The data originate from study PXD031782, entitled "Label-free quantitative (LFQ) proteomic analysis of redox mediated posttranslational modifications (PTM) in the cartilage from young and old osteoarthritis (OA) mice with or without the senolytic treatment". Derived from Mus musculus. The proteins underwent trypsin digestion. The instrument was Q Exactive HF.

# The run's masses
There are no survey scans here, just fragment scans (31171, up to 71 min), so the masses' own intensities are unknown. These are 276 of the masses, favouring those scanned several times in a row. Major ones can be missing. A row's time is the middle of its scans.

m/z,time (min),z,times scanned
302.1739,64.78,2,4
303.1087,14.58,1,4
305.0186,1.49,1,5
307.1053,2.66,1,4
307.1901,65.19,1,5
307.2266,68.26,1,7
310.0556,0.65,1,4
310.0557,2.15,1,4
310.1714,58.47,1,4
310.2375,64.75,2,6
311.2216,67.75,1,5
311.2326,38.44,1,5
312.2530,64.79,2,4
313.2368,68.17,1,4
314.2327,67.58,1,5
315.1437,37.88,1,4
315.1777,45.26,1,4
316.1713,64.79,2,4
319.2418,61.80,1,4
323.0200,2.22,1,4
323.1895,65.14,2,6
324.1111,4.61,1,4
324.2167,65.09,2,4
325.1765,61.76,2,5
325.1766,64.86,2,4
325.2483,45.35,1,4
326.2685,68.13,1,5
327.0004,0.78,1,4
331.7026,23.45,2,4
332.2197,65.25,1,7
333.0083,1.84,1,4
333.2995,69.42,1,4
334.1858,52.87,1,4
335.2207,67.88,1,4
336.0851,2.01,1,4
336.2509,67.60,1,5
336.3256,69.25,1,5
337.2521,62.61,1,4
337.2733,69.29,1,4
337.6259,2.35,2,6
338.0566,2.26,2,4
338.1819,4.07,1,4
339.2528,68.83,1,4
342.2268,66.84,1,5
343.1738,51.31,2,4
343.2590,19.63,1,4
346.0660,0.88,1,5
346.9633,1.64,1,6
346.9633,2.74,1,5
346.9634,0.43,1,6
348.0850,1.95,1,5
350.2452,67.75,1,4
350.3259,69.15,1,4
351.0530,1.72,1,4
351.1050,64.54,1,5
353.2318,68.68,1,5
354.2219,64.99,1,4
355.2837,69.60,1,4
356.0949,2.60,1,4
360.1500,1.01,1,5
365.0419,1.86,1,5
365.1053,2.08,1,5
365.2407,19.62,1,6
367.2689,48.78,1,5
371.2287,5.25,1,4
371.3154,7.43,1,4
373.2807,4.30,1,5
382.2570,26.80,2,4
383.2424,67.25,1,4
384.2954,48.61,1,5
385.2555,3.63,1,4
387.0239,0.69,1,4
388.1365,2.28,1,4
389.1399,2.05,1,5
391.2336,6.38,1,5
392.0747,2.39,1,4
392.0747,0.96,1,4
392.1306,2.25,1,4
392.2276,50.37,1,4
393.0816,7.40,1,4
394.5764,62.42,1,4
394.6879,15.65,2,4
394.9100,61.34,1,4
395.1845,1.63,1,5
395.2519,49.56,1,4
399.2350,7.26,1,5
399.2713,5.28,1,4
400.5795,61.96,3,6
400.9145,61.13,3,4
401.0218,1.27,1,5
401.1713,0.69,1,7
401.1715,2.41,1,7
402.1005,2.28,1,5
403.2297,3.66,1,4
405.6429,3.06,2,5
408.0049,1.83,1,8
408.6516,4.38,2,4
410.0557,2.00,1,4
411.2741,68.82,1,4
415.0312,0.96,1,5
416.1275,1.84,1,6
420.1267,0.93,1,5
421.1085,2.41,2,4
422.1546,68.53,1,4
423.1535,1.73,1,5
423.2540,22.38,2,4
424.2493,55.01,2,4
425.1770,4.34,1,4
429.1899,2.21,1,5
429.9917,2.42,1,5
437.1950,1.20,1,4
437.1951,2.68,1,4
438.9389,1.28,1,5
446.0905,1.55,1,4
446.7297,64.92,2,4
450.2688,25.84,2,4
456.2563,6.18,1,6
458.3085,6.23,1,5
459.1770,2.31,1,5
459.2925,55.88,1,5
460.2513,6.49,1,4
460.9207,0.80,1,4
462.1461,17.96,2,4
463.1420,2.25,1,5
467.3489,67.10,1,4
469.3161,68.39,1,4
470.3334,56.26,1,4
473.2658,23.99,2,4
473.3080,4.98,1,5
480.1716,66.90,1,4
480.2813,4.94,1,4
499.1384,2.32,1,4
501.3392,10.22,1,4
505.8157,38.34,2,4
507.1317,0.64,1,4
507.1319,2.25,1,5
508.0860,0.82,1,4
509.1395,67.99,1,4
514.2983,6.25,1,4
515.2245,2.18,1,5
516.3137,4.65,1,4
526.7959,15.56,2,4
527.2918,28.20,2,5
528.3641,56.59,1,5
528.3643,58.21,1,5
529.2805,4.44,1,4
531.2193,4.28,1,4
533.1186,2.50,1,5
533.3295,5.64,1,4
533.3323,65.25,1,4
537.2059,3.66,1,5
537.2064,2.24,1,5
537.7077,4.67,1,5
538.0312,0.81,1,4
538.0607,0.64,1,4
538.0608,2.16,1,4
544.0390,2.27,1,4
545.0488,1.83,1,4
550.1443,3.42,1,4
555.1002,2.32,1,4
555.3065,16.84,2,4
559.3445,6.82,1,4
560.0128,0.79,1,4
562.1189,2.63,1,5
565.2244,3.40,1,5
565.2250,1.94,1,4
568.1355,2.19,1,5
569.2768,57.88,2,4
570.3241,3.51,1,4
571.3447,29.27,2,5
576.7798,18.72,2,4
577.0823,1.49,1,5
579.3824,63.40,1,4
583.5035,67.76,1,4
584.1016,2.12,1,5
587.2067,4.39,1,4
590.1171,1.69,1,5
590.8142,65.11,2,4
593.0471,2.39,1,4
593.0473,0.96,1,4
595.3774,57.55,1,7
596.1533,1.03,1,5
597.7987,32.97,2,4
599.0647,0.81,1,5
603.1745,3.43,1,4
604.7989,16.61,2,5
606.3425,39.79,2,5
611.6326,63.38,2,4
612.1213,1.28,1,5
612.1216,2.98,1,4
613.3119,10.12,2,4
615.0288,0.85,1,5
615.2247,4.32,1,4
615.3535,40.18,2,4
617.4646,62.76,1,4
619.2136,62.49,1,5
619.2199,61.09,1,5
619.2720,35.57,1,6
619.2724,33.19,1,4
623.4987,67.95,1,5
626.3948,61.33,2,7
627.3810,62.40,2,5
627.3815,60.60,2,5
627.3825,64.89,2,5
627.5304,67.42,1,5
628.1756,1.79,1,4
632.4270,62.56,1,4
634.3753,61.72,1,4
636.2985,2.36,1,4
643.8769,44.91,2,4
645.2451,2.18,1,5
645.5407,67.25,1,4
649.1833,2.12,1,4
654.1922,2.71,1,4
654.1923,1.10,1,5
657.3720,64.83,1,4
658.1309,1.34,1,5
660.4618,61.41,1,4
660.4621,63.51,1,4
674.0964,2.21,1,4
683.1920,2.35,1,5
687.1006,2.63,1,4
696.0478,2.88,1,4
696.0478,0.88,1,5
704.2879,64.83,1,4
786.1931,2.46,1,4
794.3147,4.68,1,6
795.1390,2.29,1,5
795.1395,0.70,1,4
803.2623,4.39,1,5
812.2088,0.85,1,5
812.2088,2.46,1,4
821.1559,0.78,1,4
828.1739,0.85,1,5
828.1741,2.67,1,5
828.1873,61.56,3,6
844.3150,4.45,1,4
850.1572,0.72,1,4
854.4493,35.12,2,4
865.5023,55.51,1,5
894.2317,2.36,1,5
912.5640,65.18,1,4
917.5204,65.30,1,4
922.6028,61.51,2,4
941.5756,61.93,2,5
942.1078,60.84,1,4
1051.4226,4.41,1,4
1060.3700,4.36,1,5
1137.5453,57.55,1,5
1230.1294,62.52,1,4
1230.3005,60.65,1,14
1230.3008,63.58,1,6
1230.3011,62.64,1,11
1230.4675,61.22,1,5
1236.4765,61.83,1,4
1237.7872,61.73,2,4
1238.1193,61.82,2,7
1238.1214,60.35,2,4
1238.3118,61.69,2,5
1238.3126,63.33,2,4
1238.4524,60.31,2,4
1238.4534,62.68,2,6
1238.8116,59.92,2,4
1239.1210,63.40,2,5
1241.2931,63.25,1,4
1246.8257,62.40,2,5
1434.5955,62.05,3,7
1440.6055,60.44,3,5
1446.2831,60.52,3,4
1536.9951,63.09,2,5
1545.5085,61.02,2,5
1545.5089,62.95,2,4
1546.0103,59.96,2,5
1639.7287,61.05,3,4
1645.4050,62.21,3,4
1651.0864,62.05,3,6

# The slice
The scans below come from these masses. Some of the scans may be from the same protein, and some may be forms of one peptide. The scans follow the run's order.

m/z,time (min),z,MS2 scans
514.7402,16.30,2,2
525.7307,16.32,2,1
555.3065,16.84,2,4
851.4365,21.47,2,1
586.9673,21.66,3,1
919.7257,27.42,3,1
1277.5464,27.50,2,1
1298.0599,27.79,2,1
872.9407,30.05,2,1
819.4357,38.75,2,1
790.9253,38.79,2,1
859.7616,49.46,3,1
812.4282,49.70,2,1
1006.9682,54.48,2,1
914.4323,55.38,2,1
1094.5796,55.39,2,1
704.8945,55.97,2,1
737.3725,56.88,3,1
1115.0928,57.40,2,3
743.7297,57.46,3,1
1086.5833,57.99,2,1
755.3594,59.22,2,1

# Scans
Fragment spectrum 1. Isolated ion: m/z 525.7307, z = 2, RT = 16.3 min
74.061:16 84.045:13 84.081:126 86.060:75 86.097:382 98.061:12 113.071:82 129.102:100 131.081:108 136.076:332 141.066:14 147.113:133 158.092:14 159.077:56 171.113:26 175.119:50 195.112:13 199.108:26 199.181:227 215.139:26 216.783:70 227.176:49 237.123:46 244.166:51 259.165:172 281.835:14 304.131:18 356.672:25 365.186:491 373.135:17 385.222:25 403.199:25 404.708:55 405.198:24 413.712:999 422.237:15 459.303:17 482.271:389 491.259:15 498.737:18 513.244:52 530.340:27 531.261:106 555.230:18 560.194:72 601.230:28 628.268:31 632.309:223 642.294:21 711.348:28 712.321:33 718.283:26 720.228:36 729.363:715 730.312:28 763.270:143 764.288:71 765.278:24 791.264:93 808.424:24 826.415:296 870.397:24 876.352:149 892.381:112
Peptide: GTYTDC(cam)AIK, carrying a sodium ion in place of a proton (+21.982 Da) at an undetermined site
Confidence in the match: moderate
Protein: Collagen alpha-1(VI) chain (Col6a1, Q04857), if the peptide is right
Peak identities: 147.113 is y1, 491.259 is y4, 628.268 is y5, 892.381 is y7, 159.077 is b2, 560.194 is b5, 720.228 is b6, 791.264 is b7, 129.102 is y1-H2O, 141.066 is b2-H2O, 304.131 is b3-H2O, 131.081 is a2, 763.270 is a7, 74.061 is imm(T), 84.081 is imm(K-NH3), 86.097 is imm(L/I), 136.076 is imm(Y)

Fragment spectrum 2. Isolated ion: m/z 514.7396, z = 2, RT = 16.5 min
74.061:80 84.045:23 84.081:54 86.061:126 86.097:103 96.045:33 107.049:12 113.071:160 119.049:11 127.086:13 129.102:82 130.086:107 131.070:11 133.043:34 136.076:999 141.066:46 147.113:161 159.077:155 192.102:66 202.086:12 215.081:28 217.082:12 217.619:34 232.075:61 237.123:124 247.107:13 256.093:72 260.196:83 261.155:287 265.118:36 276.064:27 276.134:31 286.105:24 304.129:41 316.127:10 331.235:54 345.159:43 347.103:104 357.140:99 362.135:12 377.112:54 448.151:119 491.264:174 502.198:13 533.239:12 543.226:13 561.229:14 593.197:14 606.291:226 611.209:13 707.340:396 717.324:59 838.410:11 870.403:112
Peptide: GTYTDC(cam)AIK
Confidence in the match: very high
Protein: Collagen alpha-1(VI) chain (Col6a1, Q04857)
Peak identities: 147.113 is y1, 260.196 is y2, 331.235 is y3, 491.264 is y4, 606.291 is y5, 707.340 is y6, 870.403 is y7, 159.077 is b2, 129.102 is y1-H2O, 130.086 is y1-NH3, 141.066 is b2-H2O, 304.129 is b3-H2O, 217.082 is internal-TD, 232.075 is internal-C(cam)A, 237.123 is internal-TY-CO, 247.107 is internal-TY-H2O, 265.118 is internal-TY, 276.064 is internal-DC(cam), 345.159 is internal-C(cam)AI, 347.103 is internal-DC(cam)A, 377.112 is internal-TDC(cam), 448.151 is internal-TDC(cam)A, 74.061 is imm(T), 84.081 is imm(K-NH3), 86.097 is imm(L/I), 133.043 is imm(C(cam)), 136.076 is imm(Y)

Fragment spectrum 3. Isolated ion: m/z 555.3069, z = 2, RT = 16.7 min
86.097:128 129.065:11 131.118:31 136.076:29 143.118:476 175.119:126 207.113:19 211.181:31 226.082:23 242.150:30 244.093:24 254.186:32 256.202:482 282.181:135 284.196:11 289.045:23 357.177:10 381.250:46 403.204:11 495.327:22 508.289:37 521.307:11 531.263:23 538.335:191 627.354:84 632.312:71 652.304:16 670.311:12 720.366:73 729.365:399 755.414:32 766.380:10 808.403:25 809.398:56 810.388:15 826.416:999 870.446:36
Peptide: (cam)-LLPPTQNNR
Confidence in the match: moderate
Protein: Collagen alpha-1(VI) chain (Col6a1, Q04857), if the peptide is right
Peak identities: 175.119 is y1, 403.204 is y3, 531.263 is y4, 632.312 is y5, 729.365 is y6, 826.416 is y7, 284.196 is b2, 381.250 is b3, 808.403 is y7-H2O, 809.398 is y7-NH3, 143.118 is a1, 256.202 is a2, 652.304 is internal-PPTQNN, 86.097 is imm(L/I)

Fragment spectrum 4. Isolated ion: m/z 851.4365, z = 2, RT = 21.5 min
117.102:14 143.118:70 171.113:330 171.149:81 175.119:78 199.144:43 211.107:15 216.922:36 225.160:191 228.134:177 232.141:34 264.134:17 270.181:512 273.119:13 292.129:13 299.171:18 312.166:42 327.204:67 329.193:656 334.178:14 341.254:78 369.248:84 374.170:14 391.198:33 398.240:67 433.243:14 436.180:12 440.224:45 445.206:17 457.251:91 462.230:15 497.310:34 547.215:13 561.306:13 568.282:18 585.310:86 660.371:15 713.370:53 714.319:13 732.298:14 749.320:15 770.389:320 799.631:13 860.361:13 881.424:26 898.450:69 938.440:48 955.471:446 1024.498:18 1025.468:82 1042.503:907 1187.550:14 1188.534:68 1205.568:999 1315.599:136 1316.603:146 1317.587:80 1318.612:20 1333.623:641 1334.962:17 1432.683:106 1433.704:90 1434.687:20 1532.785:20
Peptide: VAVVQYSGQGQQQPGR
Confidence in the match: very high
Protein: Collagen alpha-1(VI) chain (Col6a1, Q04857)
Peak identities: 175.119 is y1, 232.141 is y2, 329.193 is y3, 457.251 is y4, 585.310 is y5, 713.370 is y6, 770.389 is y7, 898.450 is y8, 955.471 is y9, 1042.503 is y10, 1205.568 is y11, 1333.623 is y12, 1432.683 is y13, 171.113 is b2, 270.181 is b3, 369.248 is b4, 497.310 is b5, 660.371 is b6, 312.166 is y3-NH3, 440.224 is y4-NH3, 568.282 is y5-NH3, 881.424 is y8-NH3, 938.440 is y9-NH3, 1024.498 is y10-H2O, 1025.468 is y10-NH3, 1187.550 is y11-H2O, 1188.534 is y11-NH3, 1316.603 is y12-NH3, 143.118 is a2, 341.254 is a4, 171.149 is internal-VV-CO, 199.144 is internal-VV, 228.134 is internal-VQ, 264.134 is internal-QY-CO, 273.119 is internal-SGQ, 292.129 is internal-QY, 327.204 is internal-VVQ, 391.198 is internal-VQY, 398.240 is internal-AVVQ, 436.180 is internal-QYSG

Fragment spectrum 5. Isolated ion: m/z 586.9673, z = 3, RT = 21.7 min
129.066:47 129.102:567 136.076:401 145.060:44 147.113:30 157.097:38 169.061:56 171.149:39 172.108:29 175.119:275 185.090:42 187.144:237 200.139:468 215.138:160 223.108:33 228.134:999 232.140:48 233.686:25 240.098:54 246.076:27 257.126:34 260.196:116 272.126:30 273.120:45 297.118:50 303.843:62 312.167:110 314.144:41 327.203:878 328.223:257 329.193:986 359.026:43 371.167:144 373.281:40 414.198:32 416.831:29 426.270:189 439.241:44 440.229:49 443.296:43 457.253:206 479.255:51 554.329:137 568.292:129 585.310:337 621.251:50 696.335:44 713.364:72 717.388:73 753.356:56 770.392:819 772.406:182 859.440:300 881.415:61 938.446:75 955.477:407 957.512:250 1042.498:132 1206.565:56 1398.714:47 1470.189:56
Against scan 4, the neutral mass is about 57.02 Da heavier. Shared peaks include that scan's y2, y3, y4, y5, y6, y7, y9 and y10. Shifted by that mass: scan 4's b2 to 228.134, b3 to 327.203, b4 to 426.270, b5 to 554.329, b6 to 717.388.
Peptide: (cam)-VAVVQYSGQGQQQPGR
Confidence in the match: high
Protein: Collagen alpha-1(VI) chain (Col6a1, Q04857)
Peak identities: 175.119 is y1, 232.140 is y2, 329.193 is y3, 457.253 is y4, 585.310 is y5, 713.364 is y6, 770.392 is y7, 955.477 is y9, 1042.498 is y10, 157.097 is b1, 228.134 is b2, 327.203 is b3, 426.270 is b4, 554.329 is b5, 717.388 is b6, 312.167 is y3-NH3, 439.241 is y4-H2O, 440.229 is y4-NH3, 696.335 is y6-NH3, 753.356 is y7-NH3, 881.415 is y8-NH3, 938.446 is y9-NH3, 129.102 is a1, 200.139 is a2, 145.060 is internal-SG, 257.126 is internal-QQ, 273.120 is internal-SGQ, 314.144 is internal-QGQ, 371.167 is internal-GQGQ, 136.076 is imm(Y)

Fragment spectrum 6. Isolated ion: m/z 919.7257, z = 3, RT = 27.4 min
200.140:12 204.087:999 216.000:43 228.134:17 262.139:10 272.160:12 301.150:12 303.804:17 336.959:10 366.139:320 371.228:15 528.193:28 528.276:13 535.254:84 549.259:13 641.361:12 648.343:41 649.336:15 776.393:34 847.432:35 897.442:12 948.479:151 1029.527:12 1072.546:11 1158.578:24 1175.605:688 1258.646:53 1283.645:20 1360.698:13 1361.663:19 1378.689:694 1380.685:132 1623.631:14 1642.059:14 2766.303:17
Peptide: N(HexNAc3Hex6)ITAQIC(cam)IDK
Confidence in the match: high
Protein: Collagen alpha-1(VI) chain (Col6a1, Q04857)
Peak identities: 262.139 is y2, 535.254 is y4, 648.343 is y5, 776.393 is y6, 847.432 is y7, 948.479 is y8, 228.134 is b2, 528.276 is b5, 641.361 is b6, 897.442 is b8-NH3, 200.140 is a2, 204.087 is HexNAc, 366.139 is HexHexNAc, 528.193 is Hex2HexNAc, 1175.605 is Y0, 1378.689 is Y1, 301.150 is internal-TAQ

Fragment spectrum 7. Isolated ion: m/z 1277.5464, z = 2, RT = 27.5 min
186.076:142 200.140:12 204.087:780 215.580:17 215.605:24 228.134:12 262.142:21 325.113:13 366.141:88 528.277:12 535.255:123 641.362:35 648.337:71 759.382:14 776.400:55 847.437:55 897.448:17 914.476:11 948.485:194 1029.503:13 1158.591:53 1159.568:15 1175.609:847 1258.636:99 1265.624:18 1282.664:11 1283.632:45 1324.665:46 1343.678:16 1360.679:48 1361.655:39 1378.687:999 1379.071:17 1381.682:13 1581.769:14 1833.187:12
Peptide: N(HexNAc2Hex6)ITAQIC(cam)IDK
Confidence in the match: high
Protein: Collagen alpha-1(VI) chain (Col6a1, Q04857)
Peak identities: 262.142 is y2, 535.255 is y4, 648.337 is y5, 776.400 is y6, 847.437 is y7, 948.485 is y8, 228.134 is b2, 528.277 is b5, 641.362 is b6, 914.476 is b8, 1029.503 is b9, 759.382 is y6-NH3, 897.448 is b8-NH3, 200.140 is a2, 186.076 is HexNAc-H2O, 204.087 is HexNAc, 366.141 is HexHexNAc, 1175.609 is Y0, 1378.687 is Y1, 1581.769 is Y2

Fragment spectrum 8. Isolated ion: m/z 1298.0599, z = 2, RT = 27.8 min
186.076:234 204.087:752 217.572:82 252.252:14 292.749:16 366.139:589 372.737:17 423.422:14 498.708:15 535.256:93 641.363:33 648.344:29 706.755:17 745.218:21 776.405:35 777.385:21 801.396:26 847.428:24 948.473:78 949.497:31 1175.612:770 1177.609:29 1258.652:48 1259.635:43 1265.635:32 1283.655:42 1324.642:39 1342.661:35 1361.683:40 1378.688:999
Peptide: N(HexNAc3Hex5)ITAQIC(cam)IDK
Confidence in the match: high
Protein: Collagen alpha-1(VI) chain (Col6a1, Q04857)
Peak identities: 535.256 is y4, 648.344 is y5, 776.405 is y6, 847.428 is y7, 948.473 is y8, 641.363 is b6, 801.396 is b7, 186.076 is HexNAc-H2O, 204.087 is HexNAc, 366.139 is HexHexNAc, 1175.612 is Y0, 1378.688 is Y1

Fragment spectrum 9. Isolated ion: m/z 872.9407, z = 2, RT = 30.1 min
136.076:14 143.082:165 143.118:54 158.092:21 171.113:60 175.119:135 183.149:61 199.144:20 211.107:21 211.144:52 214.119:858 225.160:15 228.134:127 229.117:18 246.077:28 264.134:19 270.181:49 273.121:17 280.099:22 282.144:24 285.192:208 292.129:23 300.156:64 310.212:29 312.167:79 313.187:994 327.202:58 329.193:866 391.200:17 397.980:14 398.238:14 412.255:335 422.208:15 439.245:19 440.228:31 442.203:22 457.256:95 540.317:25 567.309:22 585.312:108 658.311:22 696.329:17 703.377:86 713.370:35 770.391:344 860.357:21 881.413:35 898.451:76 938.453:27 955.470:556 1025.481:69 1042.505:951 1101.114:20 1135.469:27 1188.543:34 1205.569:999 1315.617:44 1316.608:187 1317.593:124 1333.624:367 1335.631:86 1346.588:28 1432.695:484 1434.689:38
Relative to scan 5, the neutral mass is about 14.01 Da lighter. The peaks in common include scan 5's y1, y3, y4, y5, y6, y7, y9 and y10. Moved by the same mass: scan 5's b1 to 143.082, b2 to 214.119, b3 to 313.187, b4 to 412.255, b5 to 540.317.
Peptide: (carb)-VAVVQYSGQGQQQPGR
Confidence in the match: high
Protein: Collagen alpha-1(VI) chain (Col6a1, Q04857)
Peak identities: 175.119 is y1, 329.193 is y3, 457.256 is y4, 585.312 is y5, 713.370 is y6, 770.391 is y7, 898.451 is y8, 955.470 is y9, 1042.505 is y10, 1205.569 is y11, 1333.624 is y12, 1432.695 is y13, 143.082 is b1, 214.119 is b2, 313.187 is b3, 412.255 is b4, 540.317 is b5, 703.377 is b6, 158.092 is y1-NH3, 312.167 is y3-NH3, 439.245 is y4-H2O, 440.228 is y4-NH3, 938.453 is y9-NH3, 1025.481 is y10-NH3, 1188.543 is y11-NH3, 1315.617 is y12-H2O, 1316.608 is y12-NH3, 658.311 is y12-H2O²⁺, 285.192 is a3, 143.118 is internal-AV-CO, 171.113 is internal-AV, 199.144 is internal-VV, 228.134 is internal-VQ, 264.134 is internal-QY-CO, 270.181 is internal-AVV, 273.121 is internal-SGQ, 292.129 is internal-QY, 327.202 is internal-VVQ, 391.200 is internal-VQY, 398.238 is internal-AVVQ, 442.203 is internal-QGQQ, 136.076 is imm(Y)

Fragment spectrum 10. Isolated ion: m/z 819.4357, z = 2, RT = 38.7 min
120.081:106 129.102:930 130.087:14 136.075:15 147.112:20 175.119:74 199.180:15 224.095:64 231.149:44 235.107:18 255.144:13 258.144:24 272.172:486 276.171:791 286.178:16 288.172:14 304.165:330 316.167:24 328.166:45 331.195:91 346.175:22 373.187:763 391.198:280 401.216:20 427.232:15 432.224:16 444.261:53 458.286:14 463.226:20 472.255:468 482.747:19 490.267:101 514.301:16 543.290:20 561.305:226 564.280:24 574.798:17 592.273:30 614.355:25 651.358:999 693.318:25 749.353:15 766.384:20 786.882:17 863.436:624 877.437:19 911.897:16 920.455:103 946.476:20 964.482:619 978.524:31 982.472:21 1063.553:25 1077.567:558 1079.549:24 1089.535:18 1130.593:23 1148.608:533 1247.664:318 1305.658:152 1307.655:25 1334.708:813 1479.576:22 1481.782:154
Peptide: (cam)-VFSVAITPDHLEPR
Confidence in the match: high
Protein: Collagen alpha-1(VI) chain (Col6a1, Q04857)
Peak identities: 175.119 is y1, 272.172 is y2, 401.216 is y3, 514.301 is y4, 651.358 is y5, 766.384 is y6, 863.436 is y7, 432.224 is y7²⁺, 964.482 is y8, 482.747 is y8²⁺, 1077.567 is y9, 1148.608 is y10, 1247.664 is y11, 1334.708 is y12, 1481.782 is y13, 304.165 is b2, 391.198 is b3, 490.267 is b4, 561.305 is b5, 255.144 is y2-NH3, 749.353 is y6-NH3, 946.476 is y8-H2O, 1130.593 is y10-H2O, 373.187 is b3-H2O, 472.255 is b4-H2O, 543.290 is b5-H2O, 129.102 is a1, 276.171 is a2, 235.107 is internal-FS, 258.144 is internal-SVA, 286.178 is internal-AIT, 592.273 is internal-PDHLE, 120.081 is imm(F)

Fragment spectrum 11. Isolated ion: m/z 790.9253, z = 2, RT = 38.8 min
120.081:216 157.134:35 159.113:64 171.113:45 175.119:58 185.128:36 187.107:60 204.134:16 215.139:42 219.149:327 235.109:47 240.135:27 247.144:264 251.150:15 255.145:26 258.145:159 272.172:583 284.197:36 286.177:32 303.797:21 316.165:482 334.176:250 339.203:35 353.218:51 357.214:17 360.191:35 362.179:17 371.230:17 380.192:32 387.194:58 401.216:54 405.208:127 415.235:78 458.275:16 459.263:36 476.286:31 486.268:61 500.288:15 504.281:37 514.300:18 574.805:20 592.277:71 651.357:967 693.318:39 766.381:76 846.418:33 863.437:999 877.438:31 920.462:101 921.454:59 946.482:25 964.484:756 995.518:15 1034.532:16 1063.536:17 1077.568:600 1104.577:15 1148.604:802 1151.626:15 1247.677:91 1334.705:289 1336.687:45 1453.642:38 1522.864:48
Relative to scan 10, this peptide measures about 57.02 Da lighter. Shared peaks include scan 10's y5, y6, y7, y8, y9, y10, y11 and y12. Shifted by that mass: scan 10's b2 to 247.144, b3 to 334.176, b5 to 504.281.
Peptide: VFSVAITPDHLEPR
Confidence in the match: very high
Protein: Collagen alpha-1(VI) chain (Col6a1, Q04857)
Peak identities: 175.119 is y1, 272.172 is y2, 401.216 is y3, 514.300 is y4, 651.357 is y5, 766.381 is y6, 863.437 is y7, 964.484 is y8, 1077.568 is y9, 1148.604 is y10, 574.805 is y10²⁺, 1247.677 is y11, 1334.705 is y12, 247.144 is b2, 334.176 is b3, 504.281 is b5, 255.145 is y2-NH3, 846.418 is y7-NH3, 946.482 is y8-H2O, 316.165 is b3-H2O, 415.235 is b4-H2O, 486.268 is b5-H2O, 219.149 is a2, 476.286 is a5, 157.134 is internal-AI-CO, 159.113 is internal-SV-CO, 171.113 is internal-VA, 185.128 is internal-AI, 187.107 is internal-SV, 215.139 is internal-IT, 235.109 is internal-FS, 240.135 is internal-SVA-H2O, 251.150 is internal-HL, 258.145 is internal-SVA, 284.197 is internal-VAI, 286.177 is internal-AIT, 371.230 is internal-SVAI, 380.192 is internal-HLE, 592.277 is internal-PDHLE, 120.081 is imm(F)

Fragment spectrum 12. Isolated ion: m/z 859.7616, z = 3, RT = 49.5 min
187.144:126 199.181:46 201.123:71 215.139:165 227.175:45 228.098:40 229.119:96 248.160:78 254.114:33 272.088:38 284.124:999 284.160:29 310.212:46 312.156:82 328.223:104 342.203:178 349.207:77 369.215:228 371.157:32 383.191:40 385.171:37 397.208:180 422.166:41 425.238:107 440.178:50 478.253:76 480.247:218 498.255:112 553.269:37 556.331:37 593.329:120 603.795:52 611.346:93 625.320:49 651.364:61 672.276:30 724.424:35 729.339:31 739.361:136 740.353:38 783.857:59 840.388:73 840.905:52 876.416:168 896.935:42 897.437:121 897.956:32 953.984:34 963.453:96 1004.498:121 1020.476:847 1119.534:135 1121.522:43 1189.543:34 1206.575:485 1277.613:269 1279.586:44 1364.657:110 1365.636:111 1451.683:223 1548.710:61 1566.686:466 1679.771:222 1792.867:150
Peptide: SSPADITILLDSSASVGSHNFETTK
Confidence in the match: very high
Protein: Collagen alpha-1(VI) chain (Col6a1, Q04857)
Peak identities: 248.160 is y2, 349.207 is y3, 478.253 is y4, 625.320 is y5, 739.361 is y6, 876.416 is y7, 963.453 is y8, 1020.476 is y9, 1119.534 is y10, 1206.575 is y11, 603.795 is y11²⁺, 1277.613 is y12, 1364.657 is y13, 1451.683 is y14, 1566.686 is y15, 783.857 is y15²⁺, 1679.771 is y16, 840.388 is y16²⁺, 1792.867 is y17, 896.935 is y17²⁺, 1189.543 is y11-NH3, 1548.710 is y15-H2O, 254.114 is b3-H2O, 440.178 is b5-H2O, 553.269 is b6-H2O, 187.144 is internal-IT-CO, 199.181 is internal-IL-CO, 201.123 is internal-DI-CO, 215.139 is internal-IT, 227.175 is internal-IL, 229.119 is internal-DI, 284.124 is internal-PAD, 310.212 is internal-ITI-H2O, 328.223 is internal-ITI, 342.203 is internal-LLD, 371.157 is internal-SPAD, 397.208 is internal-PADI, 498.255 is internal-PADIT

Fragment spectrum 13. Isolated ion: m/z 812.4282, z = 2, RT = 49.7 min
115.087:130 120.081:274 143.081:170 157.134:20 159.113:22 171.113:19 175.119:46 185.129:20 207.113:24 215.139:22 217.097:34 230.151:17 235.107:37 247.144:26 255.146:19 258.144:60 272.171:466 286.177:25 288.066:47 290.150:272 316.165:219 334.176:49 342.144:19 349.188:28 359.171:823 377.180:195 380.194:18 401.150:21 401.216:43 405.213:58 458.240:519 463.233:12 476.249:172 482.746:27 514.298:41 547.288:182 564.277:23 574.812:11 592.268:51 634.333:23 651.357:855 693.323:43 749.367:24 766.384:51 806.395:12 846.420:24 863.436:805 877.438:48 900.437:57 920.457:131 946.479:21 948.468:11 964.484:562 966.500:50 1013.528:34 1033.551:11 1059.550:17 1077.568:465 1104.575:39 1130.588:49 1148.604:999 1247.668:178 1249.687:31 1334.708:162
Against scan 10, the neutral mass is about 14.02 Da lighter. Shared peaks include that scan's y6, y7, y8, y8²⁺, y9, y10, y11 and y12. Shifted by that mass: scan 10's b2 to 290.150, b3 to 377.180, b4 to 476.249, b5 to 547.288.
Peptide: (carb)-VFSVAITPDHLEPR
Confidence in the match: high
Protein: Collagen alpha-1(VI) chain (Col6a1, Q04857)
Peak identities: 175.119 is y1, 272.171 is y2, 401.216 is y3, 514.298 is y4, 651.357 is y5, 766.384 is y6, 863.436 is y7, 964.484 is y8, 482.746 is y8²⁺, 1077.568 is y9, 1148.604 is y10, 574.812 is y10²⁺, 1247.668 is y11, 1334.708 is y12, 143.081 is b1, 290.150 is b2, 377.180 is b3, 476.249 is b4, 547.288 is b5, 255.146 is y2-NH3, 634.333 is y5-NH3, 946.479 is y8-H2O, 1059.550 is y9-H2O, 1130.588 is y10-H2O, 359.171 is b3-H2O, 458.240 is b4-H2O, 115.087 is a1, 349.188 is a3, 157.134 is internal-AI-CO, 171.113 is internal-VA, 185.129 is internal-AI, 207.113 is internal-FS-CO, 215.139 is internal-IT, 217.097 is internal-FS-H2O, 235.107 is internal-FS, 258.144 is internal-SVA, 286.177 is internal-AIT, 316.165 is internal-FSV-H2O, 334.176 is internal-FSV, 380.194 is internal-HLE, 405.213 is internal-FSVA, 463.233 is internal-PDHL, 592.268 is internal-PDHLE, 120.081 is imm(F)

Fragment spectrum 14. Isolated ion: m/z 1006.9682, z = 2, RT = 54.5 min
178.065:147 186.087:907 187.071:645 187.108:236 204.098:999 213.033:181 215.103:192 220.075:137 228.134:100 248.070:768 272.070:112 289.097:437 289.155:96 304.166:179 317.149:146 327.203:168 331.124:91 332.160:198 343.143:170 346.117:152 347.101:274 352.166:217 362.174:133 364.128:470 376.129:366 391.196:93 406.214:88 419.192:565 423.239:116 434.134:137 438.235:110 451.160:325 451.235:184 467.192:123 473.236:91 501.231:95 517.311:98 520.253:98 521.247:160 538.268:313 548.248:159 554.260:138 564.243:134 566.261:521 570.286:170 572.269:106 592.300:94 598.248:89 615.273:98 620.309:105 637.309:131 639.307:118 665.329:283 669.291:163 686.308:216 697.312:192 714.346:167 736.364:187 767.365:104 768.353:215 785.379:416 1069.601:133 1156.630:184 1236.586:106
Peptide: DVFGFVAGSDQLNVISC(cam)QG
Confidence in the match: very high
Protein: Collagen alpha-1(VI) chain (Col6a1, Q04857)
Peak identities: 204.098 is y2, 364.128 is y3, 451.160 is y4, 564.243 is y5, 215.103 is b2, 362.174 is b3, 419.192 is b4, 566.261 is b5, 665.329 is b6, 736.364 is b7, 1236.586 is b12, 186.087 is y2-H2O, 187.071 is y2-NH3, 346.117 is y3-H2O, 347.101 is y3-NH3, 434.134 is y4-NH3, 548.248 is b5-H2O, 187.108 is a2, 391.196 is a4, 538.268 is a5, 228.134 is internal-VAG, 304.166 is internal-VFG, 327.203 is internal-LNV, 331.124 is internal-SDQ, 352.166 is internal-FGF, 376.129 is internal-SC(cam)Q, 451.235 is internal-VFGF

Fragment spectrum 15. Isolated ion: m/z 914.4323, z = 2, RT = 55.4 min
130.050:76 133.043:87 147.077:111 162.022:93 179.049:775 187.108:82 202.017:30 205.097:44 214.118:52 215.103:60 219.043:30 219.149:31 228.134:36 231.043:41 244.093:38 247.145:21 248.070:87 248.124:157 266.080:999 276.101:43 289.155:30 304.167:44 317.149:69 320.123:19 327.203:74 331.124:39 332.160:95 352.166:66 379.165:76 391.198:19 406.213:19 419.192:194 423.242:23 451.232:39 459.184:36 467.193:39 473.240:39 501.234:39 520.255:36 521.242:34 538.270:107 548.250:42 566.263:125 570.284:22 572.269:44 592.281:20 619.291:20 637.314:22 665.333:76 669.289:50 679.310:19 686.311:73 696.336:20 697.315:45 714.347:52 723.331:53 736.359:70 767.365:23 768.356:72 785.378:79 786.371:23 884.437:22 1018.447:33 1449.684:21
Relative to scan 14, the neutral mass is about 185.07 Da lighter. Shared peaks include scan 14's b2, b4, b5, b6 and b7. Shifted by that mass: that scan's y4 to 266.080 (y2 here), y5 to 379.165 (y3 here).
Peptide: DVFGFVAGSDQLNVISC(cam)
Confidence in the match: very high
Protein: Collagen alpha-1(VI) chain (Col6a1, Q04857)
Peak identities: 179.049 is y1, 266.080 is y2, 379.165 is y3, 592.281 is y5, 215.103 is b2, 419.192 is b4, 566.263 is b5, 665.333 is b6, 736.359 is b7, 1449.684 is b14, 248.070 is y2-H2O, 1018.447 is y9-NH3, 548.250 is b5-H2O, 187.108 is a2, 391.198 is a4, 538.270 is a5, 205.097 is internal-FG, 214.118 is internal-NV, 219.149 is internal-VF-CO, 228.134 is internal-LN, 244.093 is internal-DQ, 247.145 is internal-VF, 304.167 is internal-VFG, 327.203 is internal-LNV, 331.124 is internal-SDQ, 352.166 is internal-FGF, 451.232 is internal-VFGF, 133.043 is imm(C(cam))

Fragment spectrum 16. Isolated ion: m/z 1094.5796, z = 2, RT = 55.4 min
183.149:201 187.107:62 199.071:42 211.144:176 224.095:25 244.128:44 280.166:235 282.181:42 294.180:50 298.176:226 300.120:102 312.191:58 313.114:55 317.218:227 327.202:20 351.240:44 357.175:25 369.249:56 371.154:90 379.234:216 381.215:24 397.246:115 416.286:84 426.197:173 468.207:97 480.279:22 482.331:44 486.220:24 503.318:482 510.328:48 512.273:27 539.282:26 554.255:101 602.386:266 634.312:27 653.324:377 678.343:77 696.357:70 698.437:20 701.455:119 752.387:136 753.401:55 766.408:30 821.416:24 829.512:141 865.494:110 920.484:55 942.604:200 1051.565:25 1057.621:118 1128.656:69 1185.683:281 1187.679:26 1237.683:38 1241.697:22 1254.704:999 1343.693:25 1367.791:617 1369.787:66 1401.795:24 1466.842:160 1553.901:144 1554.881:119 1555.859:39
Peptide: DTTP(ox)LSVLC(cam)GADIQVVSVGIK
Confidence in the match: very low
Protein: Collagen alpha-1(VI) chain (Col6a1, Q04857), if the peptide is right
Peak identities: 317.218 is y3, 416.286 is y4, 503.318 is y5, 602.386 is y6, 701.455 is y7, 829.512 is y8, 942.604 is y9, 1057.621 is y10, 1128.656 is y11, 1185.683 is y12, 199.071 is b2-H2O, 300.120 is b3-H2O, 244.128 is internal-SVG, 327.202 is internal-QVV, 357.175 is internal-DIQ

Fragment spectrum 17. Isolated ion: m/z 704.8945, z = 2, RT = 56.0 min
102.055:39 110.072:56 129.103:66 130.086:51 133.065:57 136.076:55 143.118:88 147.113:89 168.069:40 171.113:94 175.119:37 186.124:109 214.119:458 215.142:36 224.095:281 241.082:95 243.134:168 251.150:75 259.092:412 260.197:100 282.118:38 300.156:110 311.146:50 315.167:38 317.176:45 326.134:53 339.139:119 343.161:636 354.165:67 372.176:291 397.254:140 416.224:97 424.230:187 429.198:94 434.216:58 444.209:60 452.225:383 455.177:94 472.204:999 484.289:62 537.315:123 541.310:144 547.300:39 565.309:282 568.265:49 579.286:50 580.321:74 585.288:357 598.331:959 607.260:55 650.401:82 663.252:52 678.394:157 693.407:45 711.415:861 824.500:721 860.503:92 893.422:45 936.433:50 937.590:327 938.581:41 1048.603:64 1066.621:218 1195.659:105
Peptide: (carb)-GLEELLIGGSHLK
Confidence in the match: high
Protein: Collagen alpha-1(VI) chain (Col6a1, Q04857)
Peak identities: 147.113 is y1, 260.197 is y2, 397.254 is y3, 484.289 is y4, 541.310 is y5, 598.331 is y6, 711.415 is y7, 824.500 is y8, 937.590 is y9, 1066.621 is y10, 1195.659 is y11, 214.119 is b2, 343.161 is b3, 472.204 is b4, 585.288 is b5, 129.103 is y1-H2O, 130.086 is y1-NH3, 580.321 is y6-H2O, 693.407 is y7-H2O, 186.124 is a2, 315.167 is a3, 444.209 is a4, 143.118 is internal-IG-CO, 171.113 is internal-IG, 241.082 is internal-EE-H2O, 243.134 is internal-LE, 251.150 is internal-HL, 259.092 is internal-EE, 282.118 is internal-GSH, 339.139 is internal-GGSH, 354.165 is internal-LEE-H2O, 372.176 is internal-LEE, 102.055 is imm(E), 110.072 is imm(H)

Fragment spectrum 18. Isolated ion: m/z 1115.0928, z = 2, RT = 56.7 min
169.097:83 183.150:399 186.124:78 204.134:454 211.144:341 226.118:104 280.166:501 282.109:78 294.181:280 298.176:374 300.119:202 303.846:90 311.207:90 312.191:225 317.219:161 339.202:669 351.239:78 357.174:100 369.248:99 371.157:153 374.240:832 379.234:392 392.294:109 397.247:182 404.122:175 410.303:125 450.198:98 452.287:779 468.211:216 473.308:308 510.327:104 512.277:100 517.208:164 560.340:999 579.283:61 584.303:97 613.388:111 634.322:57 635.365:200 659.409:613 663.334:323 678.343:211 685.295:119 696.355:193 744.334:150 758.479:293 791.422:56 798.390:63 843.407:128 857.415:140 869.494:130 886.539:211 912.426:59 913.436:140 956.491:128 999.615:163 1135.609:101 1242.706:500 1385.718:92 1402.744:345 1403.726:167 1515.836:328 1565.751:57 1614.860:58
Peptide: no peptide assigned

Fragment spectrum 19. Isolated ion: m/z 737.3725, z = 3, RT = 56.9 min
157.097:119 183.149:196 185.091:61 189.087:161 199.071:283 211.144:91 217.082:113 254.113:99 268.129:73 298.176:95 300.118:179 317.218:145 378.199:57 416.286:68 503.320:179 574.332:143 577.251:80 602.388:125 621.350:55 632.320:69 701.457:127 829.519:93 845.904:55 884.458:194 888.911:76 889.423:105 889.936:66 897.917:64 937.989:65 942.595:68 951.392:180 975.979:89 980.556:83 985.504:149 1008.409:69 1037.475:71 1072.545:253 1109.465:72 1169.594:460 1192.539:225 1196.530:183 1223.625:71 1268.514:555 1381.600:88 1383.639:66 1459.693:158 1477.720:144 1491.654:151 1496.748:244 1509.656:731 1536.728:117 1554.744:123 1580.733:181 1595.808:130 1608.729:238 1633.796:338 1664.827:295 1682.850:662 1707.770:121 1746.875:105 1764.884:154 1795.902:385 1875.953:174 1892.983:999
Peptide: DTTPLSVLC(cam)GADIQVVSVGIK + a calcium ion in place of two protons (+37.947 Da) (site open)
Confidence in the match: high
Protein: Collagen alpha-1(VI) chain (Col6a1, Q04857)
Peak identities: 317.218 is y3, 416.286 is y4, 503.320 is y5, 602.388 is y6, 701.457 is y7, 829.519 is y8, 942.595 is y9, 1223.625 is y12, 1383.639 is y13, 1496.748 is y14, 1595.808 is y15, 1682.850 is y16, 1795.902 is y17, 1892.983 is y18, 217.082 is b2, 1268.514 is b12, 1381.600 is b13, 1509.656 is b14, 1608.729 is b15, 1707.770 is b16, 1664.827 is y16-H2O, 1875.953 is y18-NH3, 937.989 is y18-H2O²⁺, 199.071 is b2-H2O, 300.118 is b3-H2O, 1491.654 is b14-H2O, 189.087 is a2, 1580.733 is a15, 157.097 is internal-VG, 183.149 is internal-PL-CO, 211.144 is internal-PL, 298.176 is internal-PLS

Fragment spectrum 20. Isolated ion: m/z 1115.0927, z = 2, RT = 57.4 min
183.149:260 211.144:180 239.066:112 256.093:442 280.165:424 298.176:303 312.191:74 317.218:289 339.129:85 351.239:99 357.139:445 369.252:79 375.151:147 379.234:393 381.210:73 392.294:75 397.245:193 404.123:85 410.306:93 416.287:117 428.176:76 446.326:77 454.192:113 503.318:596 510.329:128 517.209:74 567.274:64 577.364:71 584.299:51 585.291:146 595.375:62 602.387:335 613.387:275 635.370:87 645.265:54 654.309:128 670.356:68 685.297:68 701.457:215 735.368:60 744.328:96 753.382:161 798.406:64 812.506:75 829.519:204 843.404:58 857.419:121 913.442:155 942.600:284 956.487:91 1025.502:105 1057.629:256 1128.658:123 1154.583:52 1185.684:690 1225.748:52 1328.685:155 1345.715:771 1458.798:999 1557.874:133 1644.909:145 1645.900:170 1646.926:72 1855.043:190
Relative to scan 19, the neutral mass is about 19.08 Da heavier. Shared peaks include scan 19's y3, y4, y5, y6, y7, y8 and y9.
Peptide: (cam)-DTTPLSVLC(cam)GADIQVVSVGIK
Confidence in the match: moderate
Alternatives: D(cam)TTPLSVLC(cam)GADIQVVSVGIK (very low)
The site of the modification is ambiguous.
Protein: Collagen alpha-1(VI) chain (Col6a1, Q04857), if the peptide is right
Peak identities for the leading candidate: 317.218 is y3, 416.287 is y4, 503.318 is y5, 602.387 is y6, 701.457 is y7, 829.519 is y8, 942.600 is y9, 1057.629 is y10, 1128.658 is y11, 1185.684 is y12, 1345.715 is y13, 1458.798 is y14, 1557.874 is y15, 1644.909 is y16, 1855.043 is y18, 375.151 is b3, 585.291 is b5, 1328.685 is y13-NH3, 256.093 is b2-H2O, 357.139 is b3-H2O, 454.192 is b4-H2O, 567.274 is b5-H2O, 654.309 is b6-H2O, 753.382 is b7-H2O, 183.149 is internal-PL-CO, 211.144 is internal-PL, 280.165 is internal-PLS-H2O, 298.176 is internal-PLS, 312.191 is internal-TPL, 397.245 is internal-PLSV, 404.123 is internal-C(cam)GAD, 510.329 is internal-PLSVL, 670.356 is internal-PLSVLC(cam), 1645.900 is y16 13C

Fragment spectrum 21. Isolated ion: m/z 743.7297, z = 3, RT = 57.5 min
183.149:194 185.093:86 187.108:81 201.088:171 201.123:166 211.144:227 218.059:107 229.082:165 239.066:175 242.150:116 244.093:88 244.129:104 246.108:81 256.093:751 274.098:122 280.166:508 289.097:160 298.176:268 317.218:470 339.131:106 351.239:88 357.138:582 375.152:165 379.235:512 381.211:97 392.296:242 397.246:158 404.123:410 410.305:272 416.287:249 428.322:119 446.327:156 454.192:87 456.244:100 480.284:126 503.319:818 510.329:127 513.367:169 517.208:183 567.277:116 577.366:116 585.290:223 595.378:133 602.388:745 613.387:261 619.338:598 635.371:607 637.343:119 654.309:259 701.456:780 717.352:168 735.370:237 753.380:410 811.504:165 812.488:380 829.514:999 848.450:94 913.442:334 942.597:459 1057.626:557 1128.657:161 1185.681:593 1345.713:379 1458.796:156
Against scan 19, the neutral mass is about 19.07 Da heavier. Recurring here: that scan's y3, y4, y5, y6, y7, y8 and y9.
Peptide: (cam)-DTTPLSVLC(cam)GADIQVVSVGIK
Confidence in the match: low
Alternatives: D(cam)TTPLSVLC(cam)GADIQVVSVGIK (very low)
The site of the modification is ambiguous.
Protein: Collagen alpha-1(VI) chain (Col6a1, Q04857), if the peptide is right
Peak identities for the leading candidate: 317.218 is y3, 416.287 is y4, 503.319 is y5, 602.388 is y6, 701.456 is y7, 829.514 is y8, 942.597 is y9, 1057.626 is y10, 1128.657 is y11, 1185.681 is y12, 1345.713 is y13, 1458.796 is y14, 375.152 is b3, 585.290 is b5, 811.504 is y8-H2O, 812.488 is y8-NH3, 256.093 is b2-H2O, 357.138 is b3-H2O, 454.192 is b4-H2O, 567.277 is b5-H2O, 654.309 is b6-H2O, 753.380 is b7-H2O, 246.108 is a2, 183.149 is internal-PL-CO, 187.108 is internal-SV, 201.123 is internal-LS, 211.144 is internal-PL, 218.059 is internal-C(cam)G, 242.150 is internal-IQ, 244.093 is internal-GAD, 244.129 is internal-SVG, 280.166 is internal-PLS-H2O, 289.097 is internal-C(cam)GA, 298.176 is internal-PLS, 397.246 is internal-PLSV, 404.123 is internal-C(cam)GAD, 456.244 is internal-DIQV, 510.329 is internal-PLSVL

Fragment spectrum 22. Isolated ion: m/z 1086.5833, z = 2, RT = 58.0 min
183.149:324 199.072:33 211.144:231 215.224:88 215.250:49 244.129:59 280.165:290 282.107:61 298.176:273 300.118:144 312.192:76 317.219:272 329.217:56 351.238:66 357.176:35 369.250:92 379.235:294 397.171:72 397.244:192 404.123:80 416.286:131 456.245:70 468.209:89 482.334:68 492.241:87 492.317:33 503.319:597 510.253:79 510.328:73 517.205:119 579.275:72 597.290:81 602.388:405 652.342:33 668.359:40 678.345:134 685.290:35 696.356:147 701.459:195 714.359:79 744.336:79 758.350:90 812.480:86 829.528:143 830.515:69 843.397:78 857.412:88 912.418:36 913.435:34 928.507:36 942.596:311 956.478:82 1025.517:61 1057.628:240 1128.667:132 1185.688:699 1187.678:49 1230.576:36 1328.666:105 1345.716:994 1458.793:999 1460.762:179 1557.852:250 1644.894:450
Compared with scan 19, the neutral mass is about 37.94 Da lighter. Recurring here: scan 19's y3, y4, y5, y6, y7, y8 and y9. Moved by the same mass: that scan's b12 to 1230.576, y12 to 1185.688, y13 to 1345.716, y14 to 1458.793, y15 to 1557.852.
Peptide: DTTPLSVLC(cam)GADIQVVSVGIK
Confidence in the match: very high
Protein: Collagen alpha-1(VI) chain (Col6a1, Q04857)
Peak identities: 317.219 is y3, 416.286 is y4, 503.319 is y5, 602.388 is y6, 701.459 is y7, 829.528 is y8, 942.596 is y9, 1057.628 is y10, 1128.667 is y11, 1185.688 is y12, 1345.716 is y13, 1458.793 is y14, 1557.852 is y15, 1644.894 is y16, 714.359 is b7, 1230.576 is b12, 812.480 is y8-NH3, 1328.666 is y13-NH3, 199.072 is b2-H2O, 300.118 is b3-H2O, 397.171 is b4-H2O, 510.253 is b5-H2O, 597.290 is b6-H2O, 696.356 is b7-H2O, 183.149 is internal-PL-CO, 211.144 is internal-PL, 244.129 is internal-SVG, 280.165 is internal-PLS-H2O, 298.176 is internal-PLS, 312.192 is internal-TPL, 357.176 is internal-DIQ, 397.244 is internal-PLSV, 404.123 is internal-C(cam)GAD, 456.245 is internal-DIQV, 510.328 is internal-PLSVL

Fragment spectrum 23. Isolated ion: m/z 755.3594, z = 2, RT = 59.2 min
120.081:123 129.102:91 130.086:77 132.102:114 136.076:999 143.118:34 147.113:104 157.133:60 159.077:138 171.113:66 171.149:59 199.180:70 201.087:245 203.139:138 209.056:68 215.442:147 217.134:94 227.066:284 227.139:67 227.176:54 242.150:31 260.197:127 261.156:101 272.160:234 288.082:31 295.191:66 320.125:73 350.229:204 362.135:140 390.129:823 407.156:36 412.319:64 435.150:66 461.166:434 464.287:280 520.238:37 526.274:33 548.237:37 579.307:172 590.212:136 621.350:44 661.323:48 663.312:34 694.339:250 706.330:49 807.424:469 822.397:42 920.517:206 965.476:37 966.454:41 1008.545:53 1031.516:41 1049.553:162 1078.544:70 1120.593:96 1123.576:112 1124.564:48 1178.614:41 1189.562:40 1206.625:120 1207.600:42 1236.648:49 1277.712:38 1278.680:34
Peptide: EN(-nh3)YAELLDDGFLK
Confidence in the match: moderate
Protein: Collagen alpha-1(VI) chain (Col6a1, Q04857), if the peptide is right
Peak identities: 147.113 is y1, 260.197 is y2, 464.287 is y4, 579.307 is y5, 694.339 is y6, 807.424 is y7, 920.517 is y8, 1049.553 is y9, 1120.593 is y10, 227.066 is b2, 390.129 is b3, 461.166 is b4, 590.212 is b5, 129.102 is y1-H2O, 130.086 is y1-NH3, 209.056 is b2-H2O, 362.135 is a3, 199.180 is internal-LL-CO, 201.087 is internal-AE, 227.176 is internal-LL, 288.082 is internal-DDG, 320.125 is internal-DGF, 435.150 is internal-DDGF, 120.081 is imm(F), 136.076 is imm(Y)

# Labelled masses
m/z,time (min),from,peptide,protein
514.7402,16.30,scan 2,GTYTDC(cam)AIK,Col6a1
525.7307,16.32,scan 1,GTYTDC(cam)AIK with a sodium ion in place of a proton (+21.982 Da) (unlocalised) (uncertain),"Col6a1, if the peptide is right"
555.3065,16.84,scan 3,(cam)-LLPPTQNNR (uncertain),"Col6a1, if the peptide is right"
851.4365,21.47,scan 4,VAVVQYSGQGQQQPGR,Col6a1
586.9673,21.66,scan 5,(cam)-VAVVQYSGQGQQQPGR,Col6a1
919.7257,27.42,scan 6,N(HexNAc3Hex6)ITAQIC(cam)IDK,Col6a1
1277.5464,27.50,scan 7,N(HexNAc2Hex6)ITAQIC(cam)IDK,Col6a1
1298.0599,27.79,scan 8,N(HexNAc3Hex5)ITAQIC(cam)IDK,Col6a1
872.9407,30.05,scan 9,(carb)-VAVVQYSGQGQQQPGR,Col6a1
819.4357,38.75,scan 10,(cam)-VFSVAITPDHLEPR,Col6a1
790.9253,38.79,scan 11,VFSVAITPDHLEPR,Col6a1
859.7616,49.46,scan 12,SSPADITILLDSSASVGSHNFETTK,Col6a1
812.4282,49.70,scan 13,(carb)-VFSVAITPDHLEPR,Col6a1
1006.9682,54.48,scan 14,DVFGFVAGSDQLNVISC(cam)QG,Col6a1
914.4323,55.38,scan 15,DVFGFVAGSDQLNVISC(cam),Col6a1
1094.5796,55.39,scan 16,DTTP(ox)LSVLC(cam)GADIQVVSVGIK (only a guess),"Col6a1, if the peptide is right"
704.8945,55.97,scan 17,(carb)-GLEELLIGGSHLK,Col6a1
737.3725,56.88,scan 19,DTTPLSVLC(cam)GADIQVVSVGIK with a calcium ion in place of two protons (+37.947 Da) (unlocalised),Col6a1
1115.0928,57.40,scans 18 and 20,(cam)-DTTPLSVLC(cam)GADIQVVSVGIK (uncertain),"Col6a1, if the peptide is right"
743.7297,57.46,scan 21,(cam)-DTTPLSVLC(cam)GADIQVVSVGIK (uncertain),"Col6a1, if the peptide is right"
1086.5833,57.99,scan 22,DTTPLSVLC(cam)GADIQVVSVGIK,Col6a1
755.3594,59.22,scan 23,EN(-nh3)YAELLDDGFLK (uncertain),"Col6a1, if the peptide is right"

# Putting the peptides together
- Scans 2, 4, 5, 6, 7, 8, 9, 10, 11, 12, 13, 14, 15, 17, 19 and 22: 9 peptides of Collagen alpha-1(VI) chain (Col6a1, Q04857). These scans cover residues 125-133, 135-147, 185-198, 736-775, 801-810, 822-846 and 870-885 of its 1025 residues. Scans 1, 3, 16, 20, 21 and 23 may belong here too.